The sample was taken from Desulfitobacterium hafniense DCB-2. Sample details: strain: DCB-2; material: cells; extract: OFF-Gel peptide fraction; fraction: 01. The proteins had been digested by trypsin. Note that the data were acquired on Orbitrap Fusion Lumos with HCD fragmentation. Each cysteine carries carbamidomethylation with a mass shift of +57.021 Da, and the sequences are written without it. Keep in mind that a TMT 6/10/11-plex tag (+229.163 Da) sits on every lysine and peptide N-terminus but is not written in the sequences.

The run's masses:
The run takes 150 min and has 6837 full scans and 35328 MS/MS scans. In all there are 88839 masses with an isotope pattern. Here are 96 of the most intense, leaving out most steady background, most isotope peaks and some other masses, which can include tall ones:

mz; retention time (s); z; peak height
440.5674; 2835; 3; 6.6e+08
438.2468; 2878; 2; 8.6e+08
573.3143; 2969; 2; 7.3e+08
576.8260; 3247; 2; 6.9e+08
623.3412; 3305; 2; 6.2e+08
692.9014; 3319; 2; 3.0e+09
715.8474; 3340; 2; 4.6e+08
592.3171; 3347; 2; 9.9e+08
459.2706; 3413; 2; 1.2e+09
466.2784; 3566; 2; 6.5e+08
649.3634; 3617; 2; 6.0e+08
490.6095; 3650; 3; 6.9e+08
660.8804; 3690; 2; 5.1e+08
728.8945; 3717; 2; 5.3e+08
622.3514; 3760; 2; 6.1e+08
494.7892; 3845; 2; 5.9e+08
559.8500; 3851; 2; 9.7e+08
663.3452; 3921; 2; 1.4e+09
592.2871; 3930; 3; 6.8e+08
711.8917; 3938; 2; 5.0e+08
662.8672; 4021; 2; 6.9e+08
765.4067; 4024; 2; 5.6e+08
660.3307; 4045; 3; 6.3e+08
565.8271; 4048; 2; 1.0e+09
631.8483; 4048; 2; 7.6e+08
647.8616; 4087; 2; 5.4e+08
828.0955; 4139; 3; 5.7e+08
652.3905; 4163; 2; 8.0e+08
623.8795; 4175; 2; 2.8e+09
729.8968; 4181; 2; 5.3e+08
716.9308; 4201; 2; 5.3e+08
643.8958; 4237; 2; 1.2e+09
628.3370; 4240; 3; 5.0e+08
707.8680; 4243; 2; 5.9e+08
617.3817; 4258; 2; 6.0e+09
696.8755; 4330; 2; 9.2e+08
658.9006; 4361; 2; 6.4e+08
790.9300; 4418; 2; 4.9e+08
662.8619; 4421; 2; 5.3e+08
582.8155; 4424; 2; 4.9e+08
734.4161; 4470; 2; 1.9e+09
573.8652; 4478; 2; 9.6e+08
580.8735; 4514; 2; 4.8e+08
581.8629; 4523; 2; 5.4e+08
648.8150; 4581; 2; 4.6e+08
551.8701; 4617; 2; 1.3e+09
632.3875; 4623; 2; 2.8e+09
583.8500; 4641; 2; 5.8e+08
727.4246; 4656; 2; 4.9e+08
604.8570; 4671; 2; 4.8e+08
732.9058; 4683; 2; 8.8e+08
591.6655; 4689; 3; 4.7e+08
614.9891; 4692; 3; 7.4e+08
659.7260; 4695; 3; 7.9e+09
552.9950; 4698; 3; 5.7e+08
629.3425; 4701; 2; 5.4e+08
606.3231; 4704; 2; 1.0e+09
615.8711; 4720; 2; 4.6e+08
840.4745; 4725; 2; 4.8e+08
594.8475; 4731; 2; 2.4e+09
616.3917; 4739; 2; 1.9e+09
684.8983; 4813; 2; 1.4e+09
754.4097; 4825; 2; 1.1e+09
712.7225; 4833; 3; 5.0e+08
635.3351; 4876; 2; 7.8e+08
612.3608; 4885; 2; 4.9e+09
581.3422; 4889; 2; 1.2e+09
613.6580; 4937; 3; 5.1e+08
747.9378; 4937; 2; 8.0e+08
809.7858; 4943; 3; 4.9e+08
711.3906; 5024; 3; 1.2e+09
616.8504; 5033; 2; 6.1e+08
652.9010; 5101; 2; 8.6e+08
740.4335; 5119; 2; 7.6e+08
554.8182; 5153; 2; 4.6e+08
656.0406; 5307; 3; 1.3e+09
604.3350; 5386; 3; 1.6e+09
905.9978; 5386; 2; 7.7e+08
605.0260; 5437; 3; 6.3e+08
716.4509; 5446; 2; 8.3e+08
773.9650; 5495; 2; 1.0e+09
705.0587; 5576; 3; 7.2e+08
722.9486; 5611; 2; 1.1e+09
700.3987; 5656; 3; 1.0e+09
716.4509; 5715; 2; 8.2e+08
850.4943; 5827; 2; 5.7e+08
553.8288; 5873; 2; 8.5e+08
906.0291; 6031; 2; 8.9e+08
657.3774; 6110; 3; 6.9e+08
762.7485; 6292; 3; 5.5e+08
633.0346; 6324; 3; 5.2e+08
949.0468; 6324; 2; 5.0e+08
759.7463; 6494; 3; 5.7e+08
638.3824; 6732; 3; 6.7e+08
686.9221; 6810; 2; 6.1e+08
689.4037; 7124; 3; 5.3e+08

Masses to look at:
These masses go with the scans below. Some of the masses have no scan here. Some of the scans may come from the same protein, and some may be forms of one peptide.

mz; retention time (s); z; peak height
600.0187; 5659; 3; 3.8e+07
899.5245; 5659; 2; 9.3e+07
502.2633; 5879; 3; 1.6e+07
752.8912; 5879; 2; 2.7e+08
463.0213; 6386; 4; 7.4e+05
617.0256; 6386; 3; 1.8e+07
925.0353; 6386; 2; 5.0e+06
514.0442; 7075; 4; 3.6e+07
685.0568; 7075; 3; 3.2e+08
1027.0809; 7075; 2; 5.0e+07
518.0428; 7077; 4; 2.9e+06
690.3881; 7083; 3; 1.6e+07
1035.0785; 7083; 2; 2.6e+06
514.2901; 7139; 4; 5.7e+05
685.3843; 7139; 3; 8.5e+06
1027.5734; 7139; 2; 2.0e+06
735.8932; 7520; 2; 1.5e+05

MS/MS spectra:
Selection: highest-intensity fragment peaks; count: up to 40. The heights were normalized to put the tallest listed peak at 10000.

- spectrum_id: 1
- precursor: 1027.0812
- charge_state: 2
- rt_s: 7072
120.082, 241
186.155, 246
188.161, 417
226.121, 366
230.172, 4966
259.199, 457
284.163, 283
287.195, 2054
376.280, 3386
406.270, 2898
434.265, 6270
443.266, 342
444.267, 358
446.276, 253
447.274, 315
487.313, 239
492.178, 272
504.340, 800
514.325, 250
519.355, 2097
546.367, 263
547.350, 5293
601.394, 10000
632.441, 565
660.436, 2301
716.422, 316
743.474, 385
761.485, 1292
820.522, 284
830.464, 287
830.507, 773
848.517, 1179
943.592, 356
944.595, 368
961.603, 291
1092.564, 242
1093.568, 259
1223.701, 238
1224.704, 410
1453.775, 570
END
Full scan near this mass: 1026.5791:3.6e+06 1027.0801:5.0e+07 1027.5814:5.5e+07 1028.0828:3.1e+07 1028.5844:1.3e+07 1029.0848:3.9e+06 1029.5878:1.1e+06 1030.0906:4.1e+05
Labelled peaks: 376.280 [y1 +K], 504.340 [y2 +Q], 601.394 [y3 +P], 716.422 [y4 +D], 830.464 [y5 +N], 1092.564 [y7 +FD], 287.195 [b1 +G], 434.265 [b2 +F], 547.350 [b3 +I], 660.436 [b4 +I], 761.485 [b5 +T], 848.517 [b6 +S], 961.603 [b7 +I], 1223.701 [b9 +FD], 487.313 [y2-17], 743.474 [b5-18], 830.507 [b6-18], 943.592 [b7-18], 259.199 [a1], 406.270 [a2], 519.355 [a3], 632.441 [a4], 820.522 [a6], 226.121 [int. PQ], 492.178 [int. FDND], 120.082 [F immonium], 230.172 [intact tag], 944.595 [b7-18 13C], 1093.568 [y7 13C]
Interpretation: GFIITSIFDNDPQK [0.99]
From: Redox-sensing transcriptional repressor Rex (rex, B8FVF9)

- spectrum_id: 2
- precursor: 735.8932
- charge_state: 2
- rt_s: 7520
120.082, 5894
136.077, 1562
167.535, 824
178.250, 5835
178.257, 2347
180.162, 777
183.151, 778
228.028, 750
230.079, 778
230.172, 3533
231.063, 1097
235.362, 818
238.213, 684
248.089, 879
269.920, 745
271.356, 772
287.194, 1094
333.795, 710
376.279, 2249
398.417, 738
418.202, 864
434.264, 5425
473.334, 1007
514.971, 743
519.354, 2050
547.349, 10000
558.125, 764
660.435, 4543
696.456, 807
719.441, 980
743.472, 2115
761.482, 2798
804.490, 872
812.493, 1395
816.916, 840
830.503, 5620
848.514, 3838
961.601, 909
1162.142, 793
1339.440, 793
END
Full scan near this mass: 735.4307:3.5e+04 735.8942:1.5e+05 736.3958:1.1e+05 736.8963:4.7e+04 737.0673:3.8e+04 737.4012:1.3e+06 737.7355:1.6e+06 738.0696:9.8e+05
Relative to scan 1, this peptide measures about 582.38 Da lighter. Recurring here: scan 1's b1, b2, b3, b4, b5, b6 and b7. Shifted by that mass: scan 1's y5 to 248.089 (y2 here).
Labelled peaks: 248.089 [y2 +ND], 287.194 [b1 +G], 434.264 [b2 +F], 547.349 [b3 +I], 660.435 [b4 +I], 761.482 [b5 +T], 848.514 [b6 +S], 961.601 [b7 +I], 230.079 [y2-18], 231.063 [y2-17], 743.472 [b5-18], 830.503 [b6-18], 519.354 [a3], 120.082 [F immonium], 230.172 [intact tag]
Interpretation: GFIITSIFDND [0.99]
From: Redox-sensing transcriptional repressor Rex (rex, B8FVF9)

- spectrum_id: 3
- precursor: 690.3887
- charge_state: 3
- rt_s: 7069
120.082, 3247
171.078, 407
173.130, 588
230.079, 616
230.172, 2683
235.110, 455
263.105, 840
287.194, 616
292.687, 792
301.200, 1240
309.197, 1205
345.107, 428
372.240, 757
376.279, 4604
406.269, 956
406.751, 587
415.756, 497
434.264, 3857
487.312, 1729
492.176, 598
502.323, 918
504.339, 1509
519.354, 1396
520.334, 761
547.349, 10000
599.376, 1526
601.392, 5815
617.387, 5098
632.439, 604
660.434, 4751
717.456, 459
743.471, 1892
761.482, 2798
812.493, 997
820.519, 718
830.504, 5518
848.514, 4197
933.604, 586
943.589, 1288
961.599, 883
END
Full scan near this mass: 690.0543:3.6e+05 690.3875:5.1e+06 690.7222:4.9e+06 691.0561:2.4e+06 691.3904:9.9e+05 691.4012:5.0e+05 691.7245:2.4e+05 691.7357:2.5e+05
Relative to scan 1, the neutral mass is about 16.00 Da heavier. The peaks in common include that scan's b2, b3, b4, b5, b6, b7, y1 and y2. Shifted by that mass: scan 1's y3 to 617.387.
Labelled peaks: 376.279 [y1 +K], 504.339 [y2 +Q], 617.387 [y3 +P(+15.99)], 309.197 [y3(2+)], 287.194 [b1 +G], 434.264 [b2 +F], 547.349 [b3 +I], 660.434 [b4 +I], 761.482 [b5 +T], 848.514 [b6 +S], 961.599 [b7 +I], 487.312 [y2-17], 599.376 [y3-18], 743.471 [b5-18], 830.504 [b6-18], 943.589 [b7-18], 406.269 [a2], 519.354 [a3], 632.439 [a4], 820.519 [a6], 933.604 [a7], 230.079 [int. DN], 235.110 [int. FD-28], 263.105 [int. FD], 345.107 [int. DND], 492.176 [int. FDND], 120.082 [F immonium], 230.172 [intact tag]
Interpretation: GFIITSIFDNDP(+15.99)QK [0.75] or none of these [0.25]
From: Redox-sensing transcriptional repressor Rex (rex, B8FVF9), if the peptide is right

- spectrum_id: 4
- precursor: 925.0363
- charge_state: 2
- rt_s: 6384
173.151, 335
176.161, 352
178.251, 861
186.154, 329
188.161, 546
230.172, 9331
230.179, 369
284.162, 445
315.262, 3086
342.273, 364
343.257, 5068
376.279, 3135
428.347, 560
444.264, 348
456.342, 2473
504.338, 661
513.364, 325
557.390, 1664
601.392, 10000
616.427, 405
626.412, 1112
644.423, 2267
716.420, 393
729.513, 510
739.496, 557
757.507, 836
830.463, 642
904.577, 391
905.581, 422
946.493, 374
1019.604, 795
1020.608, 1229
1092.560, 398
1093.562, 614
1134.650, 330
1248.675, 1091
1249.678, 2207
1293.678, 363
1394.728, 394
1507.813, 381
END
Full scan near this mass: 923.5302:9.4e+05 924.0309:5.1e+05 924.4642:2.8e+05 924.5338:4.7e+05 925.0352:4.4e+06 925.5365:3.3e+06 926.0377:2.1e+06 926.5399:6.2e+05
Against scan 1, the neutral mass is about 204.09 Da lighter. Shared peaks include scan 1's y1, y2, y3, y4, y5 and y7. Moved by the same mass: scan 1's b3 to 343.257 (b1 here), b4 to 456.342 (b2 here), b5 to 557.390 (b3 here), b6 to 644.423 (b4 here), b7 to 757.507 (b5 here).
Labelled peaks: 376.279 [y1 +K], 504.338 [y2 +Q], 601.392 [y3 +P], 716.420 [y4 +D], 830.463 [y5 +N], 1092.560 [y7 +FD], 343.257 [b1 +I], 456.342 [b2 +I], 557.390 [b3 +T], 644.423 [b4 +S], 757.507 [b5 +I], 904.577 [b6 +F], 1019.604 [b7 +D], 1248.675 [b9 +ND], 626.412 [b4-18], 739.496 [b5-18], 315.262 [a1], 428.347 [a2], 616.427 [a4], 729.513 [a5], 230.172 [intact tag], 905.581 [b6 13C]
Interpretation: IITSIFDNDPQK [0.99]
From: Redox-sensing transcriptional repressor Rex (rex, B8FVF9)

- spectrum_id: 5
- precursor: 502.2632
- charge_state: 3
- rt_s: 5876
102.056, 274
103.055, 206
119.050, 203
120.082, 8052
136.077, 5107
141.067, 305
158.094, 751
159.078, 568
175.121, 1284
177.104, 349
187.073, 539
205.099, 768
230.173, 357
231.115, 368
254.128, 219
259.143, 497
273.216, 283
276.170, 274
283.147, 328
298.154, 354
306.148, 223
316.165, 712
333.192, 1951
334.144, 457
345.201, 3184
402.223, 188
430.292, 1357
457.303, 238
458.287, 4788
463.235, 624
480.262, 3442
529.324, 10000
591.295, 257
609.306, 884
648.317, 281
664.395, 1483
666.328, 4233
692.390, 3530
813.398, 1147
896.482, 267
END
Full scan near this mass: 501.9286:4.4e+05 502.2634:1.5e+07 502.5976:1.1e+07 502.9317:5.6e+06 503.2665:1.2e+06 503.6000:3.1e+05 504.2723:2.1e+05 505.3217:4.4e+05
Labelled peaks: 175.121 [y1 +R], 276.170 [y2 +T], 333.192 [y3 +G], 480.262 [y4 +F], 609.306 [y5 +E], 666.328 [y6 +G], 813.398 [y7 +F], 345.201 [b1 +D], 458.287 [b2 +L], 529.324 [b3 +A], 692.390 [b4 +Y], 896.482 [b6 +FG], 158.094 [y1-17], 259.143 [y2-17], 316.165 [y3-17], 463.235 [y4-17], 591.295 [y5-18], 648.317 [y6-18], 430.292 [a2], 664.395 [a4], 141.067 [int. GT-18], 159.078 [int. GT], 177.104 [int. FG-28], 187.073 [int. GE], 205.099 [int. FG], 306.148 [int. FGT], 334.144 [int. FGE], 102.056 [E immonium], 120.082 [F immonium], 136.077 [Y immonium], 230.173 [intact tag]
Interpretation: DLAYFGEFGTR [0.99]
From: Redox-sensing transcriptional repressor Rex (rex, B8FVF9)

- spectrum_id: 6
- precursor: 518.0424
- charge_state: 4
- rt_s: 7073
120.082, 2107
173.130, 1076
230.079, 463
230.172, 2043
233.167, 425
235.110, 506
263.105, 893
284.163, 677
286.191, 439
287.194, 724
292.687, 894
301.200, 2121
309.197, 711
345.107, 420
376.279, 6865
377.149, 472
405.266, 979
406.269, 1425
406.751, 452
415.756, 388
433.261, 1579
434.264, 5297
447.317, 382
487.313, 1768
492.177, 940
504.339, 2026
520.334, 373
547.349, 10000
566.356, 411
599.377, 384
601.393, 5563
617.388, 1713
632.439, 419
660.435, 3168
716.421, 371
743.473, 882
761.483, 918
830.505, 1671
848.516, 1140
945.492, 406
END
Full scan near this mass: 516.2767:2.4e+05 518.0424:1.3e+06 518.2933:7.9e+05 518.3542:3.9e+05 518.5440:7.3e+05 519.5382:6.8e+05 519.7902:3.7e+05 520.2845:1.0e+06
Labelled peaks: no ion series assigned
Interpretation: unidentified

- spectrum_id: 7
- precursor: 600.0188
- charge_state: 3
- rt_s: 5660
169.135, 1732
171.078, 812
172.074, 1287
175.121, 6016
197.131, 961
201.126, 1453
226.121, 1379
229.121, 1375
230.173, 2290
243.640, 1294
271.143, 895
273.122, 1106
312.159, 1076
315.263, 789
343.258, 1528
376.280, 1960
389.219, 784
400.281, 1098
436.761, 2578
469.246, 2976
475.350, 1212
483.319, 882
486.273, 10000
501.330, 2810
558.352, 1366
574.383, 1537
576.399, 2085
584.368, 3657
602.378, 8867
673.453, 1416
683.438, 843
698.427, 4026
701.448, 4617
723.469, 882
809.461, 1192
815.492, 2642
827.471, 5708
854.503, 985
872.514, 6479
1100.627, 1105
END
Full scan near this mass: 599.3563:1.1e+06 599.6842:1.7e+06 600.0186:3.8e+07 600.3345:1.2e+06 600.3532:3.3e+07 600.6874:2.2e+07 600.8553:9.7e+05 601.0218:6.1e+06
Labelled peaks: 175.121 [y1 +R], 389.219 [y3 +VD], 486.273 [y4 +P], 243.640 [y4(2+)], 698.427 [y6 +VL], 827.471 [y7 +E], 343.258 [b1 +I], 400.281 [b2 +G], 501.330 [b3 +T], 602.378 [b4 +T], 701.448 [b5 +V], 815.492 [b6 +N], 872.514 [b7 +G], 1100.627 [b9 +VE], 273.122 [y2-17], 469.246 [y4-17], 809.461 [y7-18], 483.319 [b3-18], 584.368 [b4-18], 683.438 [b5-18], 854.503 [b7-18], 315.263 [a1], 574.383 [a4], 673.453 [a5], 169.135 [int. PV-28], 172.074 [int. NG], 197.131 [int. PV], 201.126 [int. TV], 229.121 [int. VE], 271.143 [int. VNG], 312.159 [int. PVD], 230.173 [intact tag]
Interpretation: IGTTVNGVEVLPVDR [0.99]
From: Redox-sensing transcriptional repressor Rex (rex, B8FVF9)

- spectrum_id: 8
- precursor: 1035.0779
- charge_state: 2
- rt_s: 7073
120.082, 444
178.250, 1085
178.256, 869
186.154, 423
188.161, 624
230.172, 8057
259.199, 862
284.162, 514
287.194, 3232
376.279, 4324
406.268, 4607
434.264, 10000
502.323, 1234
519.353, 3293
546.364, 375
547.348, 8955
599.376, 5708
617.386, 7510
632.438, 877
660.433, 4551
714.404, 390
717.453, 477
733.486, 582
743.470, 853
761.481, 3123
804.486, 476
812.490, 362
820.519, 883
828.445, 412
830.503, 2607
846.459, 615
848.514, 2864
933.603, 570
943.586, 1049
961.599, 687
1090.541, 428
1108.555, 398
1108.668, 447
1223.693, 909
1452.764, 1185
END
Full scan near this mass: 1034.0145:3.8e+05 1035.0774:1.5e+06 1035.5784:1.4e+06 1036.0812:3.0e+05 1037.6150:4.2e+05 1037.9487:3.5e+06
Relative to scan 1, the neutral mass is about 15.99 Da heavier. The peaks in common include scan 1's b2, b3, b4, b5, b6, b7, b9 and y1. Moved by the same mass: that scan's y3 to 617.386, y5 to 846.459, y7 to 1108.555.
Labelled peaks: 376.279 [y1 +K], 617.386 [y3 +P(+15.99)Q], 846.459 [y5 +ND], 1108.555 [y7 +FD], 287.194 [b1 +G], 434.264 [b2 +F], 547.348 [b3 +I], 660.433 [b4 +I], 761.481 [b5 +T], 848.514 [b6 +S], 961.599 [b7 +I], 1108.668 [b8 +F], 1223.693 [b9 +D], 1452.764 [b11 +ND], 599.376 [y3-18], 714.404 [y4-18], 828.445 [y5-18], 1090.541 [y7-18], 743.470 [b5-18], 830.503 [b6-18], 943.586 [b7-18], 259.199 [a1], 406.268 [a2], 519.353 [a3], 632.438 [a4], 733.486 [a5], 820.519 [a6], 933.603 [a7], 120.082 [F immonium], 230.172 [intact tag]
Interpretation: GFIITSIFDNDP(+15.99)QK [0.70] or none of these [0.30]
From: Redox-sensing transcriptional repressor Rex (rex, B8FVF9), if the peptide is right

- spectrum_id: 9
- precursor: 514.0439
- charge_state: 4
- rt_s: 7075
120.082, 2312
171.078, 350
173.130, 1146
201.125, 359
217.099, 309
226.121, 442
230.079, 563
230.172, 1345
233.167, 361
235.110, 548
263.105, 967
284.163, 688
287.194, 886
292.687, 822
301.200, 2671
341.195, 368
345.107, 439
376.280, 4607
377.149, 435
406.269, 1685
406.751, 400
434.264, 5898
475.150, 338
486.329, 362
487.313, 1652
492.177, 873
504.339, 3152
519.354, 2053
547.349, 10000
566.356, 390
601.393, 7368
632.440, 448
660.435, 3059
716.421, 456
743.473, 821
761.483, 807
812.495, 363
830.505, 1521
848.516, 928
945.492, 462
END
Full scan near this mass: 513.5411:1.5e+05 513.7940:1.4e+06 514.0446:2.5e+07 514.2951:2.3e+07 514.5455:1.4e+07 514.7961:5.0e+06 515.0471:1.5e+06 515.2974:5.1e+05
Same neutral mass as scan 1, in a different charge state and at about the same time. Recurring here: scan 1's b3, b4, b5, b6, y1, y2, y3 and y4.
Labelled peaks: 376.280 [y1 +K], 504.339 [y2 +Q], 601.393 [y3 +P], 301.200 [y3(2+)], 716.421 [y4 +D], 945.492 [y6 +DN], 287.194 [b1 +G], 434.264 [b2 +F], 547.349 [b3 +I], 660.435 [b4 +I], 761.483 [b5 +T], 848.516 [b6 +S], 486.329 [y2-18], 487.313 [y2-17], 292.687 [y3-17(2+)], 743.473 [b5-18], 830.505 [b6-18], 406.269 [a2], 519.354 [a3], 632.440 [a4], 173.130 [int. SI-28], 201.125 [int. SI], 226.121 [int. PQ], 230.079 [int. DN], 235.110 [int. FD-28], 263.105 [int. FD], 345.107 [int. DND], 377.149 [int. FDN], 492.177 [int. FDND], 120.082 [F immonium], 230.172 [intact tag]
Interpretation: GFIITSIFDNDPQK [0.99]
From: Redox-sensing transcriptional repressor Rex (rex, B8FVF9)

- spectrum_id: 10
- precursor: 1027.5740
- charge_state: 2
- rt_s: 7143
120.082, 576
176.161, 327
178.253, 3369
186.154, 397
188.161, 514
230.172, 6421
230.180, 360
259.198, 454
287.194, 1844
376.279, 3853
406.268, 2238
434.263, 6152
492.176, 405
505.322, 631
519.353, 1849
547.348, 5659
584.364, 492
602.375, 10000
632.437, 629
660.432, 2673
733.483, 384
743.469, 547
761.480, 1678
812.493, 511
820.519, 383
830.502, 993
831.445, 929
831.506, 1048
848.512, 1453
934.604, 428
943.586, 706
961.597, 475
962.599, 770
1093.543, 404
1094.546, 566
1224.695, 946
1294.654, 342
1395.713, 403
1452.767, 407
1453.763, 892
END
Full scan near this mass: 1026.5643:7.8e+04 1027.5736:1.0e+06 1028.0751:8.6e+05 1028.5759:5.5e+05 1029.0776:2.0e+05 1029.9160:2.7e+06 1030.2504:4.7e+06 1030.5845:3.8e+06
Against scan 1, the neutral mass is about 0.99 Da heavier. Shared peaks include that scan's b1, b2, b3, b4, b5, b6, b7 and y1. Moved by the same mass: that scan's y2 to 505.322, y3 to 602.375, y5 to 831.445, y7 to 1093.543.
Labelled peaks: 376.279 [y1 +K], 505.322 [y2 +Q(+0.98)], 602.375 [y3 +P], 831.445 [y5 +ND], 1093.543 [y7 +FD], 287.194 [b1 +G], 434.263 [b2 +F], 547.348 [b3 +I], 660.432 [b4 +I], 761.480 [b5 +T], 848.512 [b6 +S], 961.597 [b7 +I], 1452.767 [b11], 584.364 [y3-18], 743.469 [b5-18], 830.502 [b6-18], 943.586 [b7-18], 259.198 [a1], 406.268 [a2], 519.353 [a3], 632.437 [a4], 733.483 [a5], 820.519 [a6], 492.176 [int. FDND], 120.082 [F immonium], 230.172 [intact tag], 831.506 [b6-18 13C]
Interpretation: GFIITSIFDNDPQ(+0.98)K [0.99]
From: Redox-sensing transcriptional repressor Rex (rex, B8FVF9)

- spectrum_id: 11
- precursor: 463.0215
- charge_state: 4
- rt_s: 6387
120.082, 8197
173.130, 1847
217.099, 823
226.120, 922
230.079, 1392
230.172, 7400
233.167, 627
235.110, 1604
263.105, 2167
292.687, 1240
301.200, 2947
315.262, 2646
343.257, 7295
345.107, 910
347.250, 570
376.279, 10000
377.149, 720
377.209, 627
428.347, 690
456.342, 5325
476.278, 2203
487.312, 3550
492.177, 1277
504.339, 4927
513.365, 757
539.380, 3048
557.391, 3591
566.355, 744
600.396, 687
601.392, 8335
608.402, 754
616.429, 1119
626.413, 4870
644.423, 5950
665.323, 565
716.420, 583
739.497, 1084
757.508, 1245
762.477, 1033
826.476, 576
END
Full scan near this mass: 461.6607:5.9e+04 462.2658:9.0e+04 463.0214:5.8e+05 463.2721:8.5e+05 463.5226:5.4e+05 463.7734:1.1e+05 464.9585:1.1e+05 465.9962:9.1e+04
Same neutral mass as scan 4, in a different charge state and at about the same time. The peaks in common include that scan's b2, b3, b4, b5, y1, y2, y3 and y4.
Labelled peaks: 376.279 [y1 +K], 504.339 [y2 +Q], 601.392 [y3 +P], 301.200 [y3(2+)], 716.420 [y4 +D], 343.257 [b1 +I], 456.342 [b2 +I], 557.391 [b3 +T], 644.423 [b4 +S], 757.508 [b5 +I], 487.312 [y2-17], 292.687 [y3-17(2+)], 539.380 [b3-18], 626.413 [b4-18], 739.497 [b5-18], 315.262 [a1], 428.347 [a2], 616.429 [a4], 226.120 [int. PQ], 230.079 [int. DN], 235.110 [int. FD-28], 263.105 [int. FD], 345.107 [int. DND], 377.149 [int. FDN], 492.177 [int. FDND], 120.082 [F immonium], 230.172 [intact tag]
Interpretation: IITSIFDNDPQK [0.99]
From: Redox-sensing transcriptional repressor Rex (rex, B8FVF9)

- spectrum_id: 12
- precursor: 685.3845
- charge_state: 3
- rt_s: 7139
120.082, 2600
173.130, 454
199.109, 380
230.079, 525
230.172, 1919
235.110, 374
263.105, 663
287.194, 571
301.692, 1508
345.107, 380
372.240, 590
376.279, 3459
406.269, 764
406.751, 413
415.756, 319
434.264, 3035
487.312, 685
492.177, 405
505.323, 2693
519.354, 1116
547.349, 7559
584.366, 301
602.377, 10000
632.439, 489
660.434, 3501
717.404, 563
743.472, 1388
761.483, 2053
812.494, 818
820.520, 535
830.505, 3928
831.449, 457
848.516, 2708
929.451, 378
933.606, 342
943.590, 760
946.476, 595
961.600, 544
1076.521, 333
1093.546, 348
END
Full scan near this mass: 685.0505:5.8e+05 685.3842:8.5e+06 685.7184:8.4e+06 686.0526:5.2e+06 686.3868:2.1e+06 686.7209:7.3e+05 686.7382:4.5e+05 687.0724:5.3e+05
The same neutral mass as scan 10, in a different charge state and at about the same time. Shared peaks include that scan's b5, b6, b7, y1, y2, y3, y5 and y7.
Labelled peaks: 376.279 [y1 +K], 505.323 [y2 +Q(+0.98)], 602.377 [y3 +P], 301.692 [y3(2+)], 717.404 [y4 +D], 831.449 [y5 +N], 946.476 [y6 +D], 1093.546 [y7 +F], 287.194 [b1 +G], 434.264 [b2 +F], 547.349 [b3 +I], 660.434 [b4 +I], 761.483 [b5 +T], 848.516 [b6 +S], 961.600 [b7 +I], 487.312 [y2-18], 584.366 [y3-18], 929.451 [y6-17], 1076.521 [y7-17], 743.472 [b5-18], 830.505 [b6-18], 943.590 [b7-18], 406.269 [a2], 519.354 [a3], 632.439 [a4], 820.520 [a6], 933.606 [a7], 230.079 [int. DN], 235.110 [int. FD-28], 263.105 [int. FD], 345.107 [int. DND], 492.177 [int. FDND], 120.082 [F immonium], 230.172 [intact tag]
Interpretation: GFIITSIFDNDPQ(+0.98)K [0.99]
From: Redox-sensing transcriptional repressor Rex (rex, B8FVF9)

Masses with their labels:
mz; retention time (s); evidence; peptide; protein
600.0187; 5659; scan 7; IGTTVNGVEVLPVDR; rex
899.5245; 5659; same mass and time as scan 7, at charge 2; IGTTVNGVEVLPVDR; rex
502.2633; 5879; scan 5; DLAYFGEFGTR; rex
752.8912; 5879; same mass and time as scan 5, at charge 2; DLAYFGEFGTR; rex
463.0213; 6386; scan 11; IITSIFDNDPQK; rex
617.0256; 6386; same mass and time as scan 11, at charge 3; IITSIFDNDPQK; rex
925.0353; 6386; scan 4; IITSIFDNDPQK; rex
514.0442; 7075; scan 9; GFIITSIFDNDPQK; rex
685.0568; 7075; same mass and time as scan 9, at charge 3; GFIITSIFDNDPQK; rex
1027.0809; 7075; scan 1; GFIITSIFDNDPQK; rex
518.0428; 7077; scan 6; unassigned; -
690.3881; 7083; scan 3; GFIITSIFDNDP(+15.99)QK (uncertain); rex, if the peptide is right
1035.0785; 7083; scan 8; GFIITSIFDNDP(+15.99)QK (uncertain); rex, if the peptide is right
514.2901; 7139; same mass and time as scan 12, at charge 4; GFIITSIFDNDPQ(+0.98)K; rex
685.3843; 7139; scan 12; GFIITSIFDNDPQ(+0.98)K; rex
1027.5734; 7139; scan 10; GFIITSIFDNDPQ(+0.98)K; rex
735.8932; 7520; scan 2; GFIITSIFDND; rex

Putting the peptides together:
- Scans 1, 2, 4, 5, 7, 9, 10, 11 and 12: 5 peptides of Redox-sensing transcriptional repressor Rex (rex, B8FVF9). These scans cover residues 51-61 and 108-136 of its 210 residues. Scans 3 and 8 may belong here too.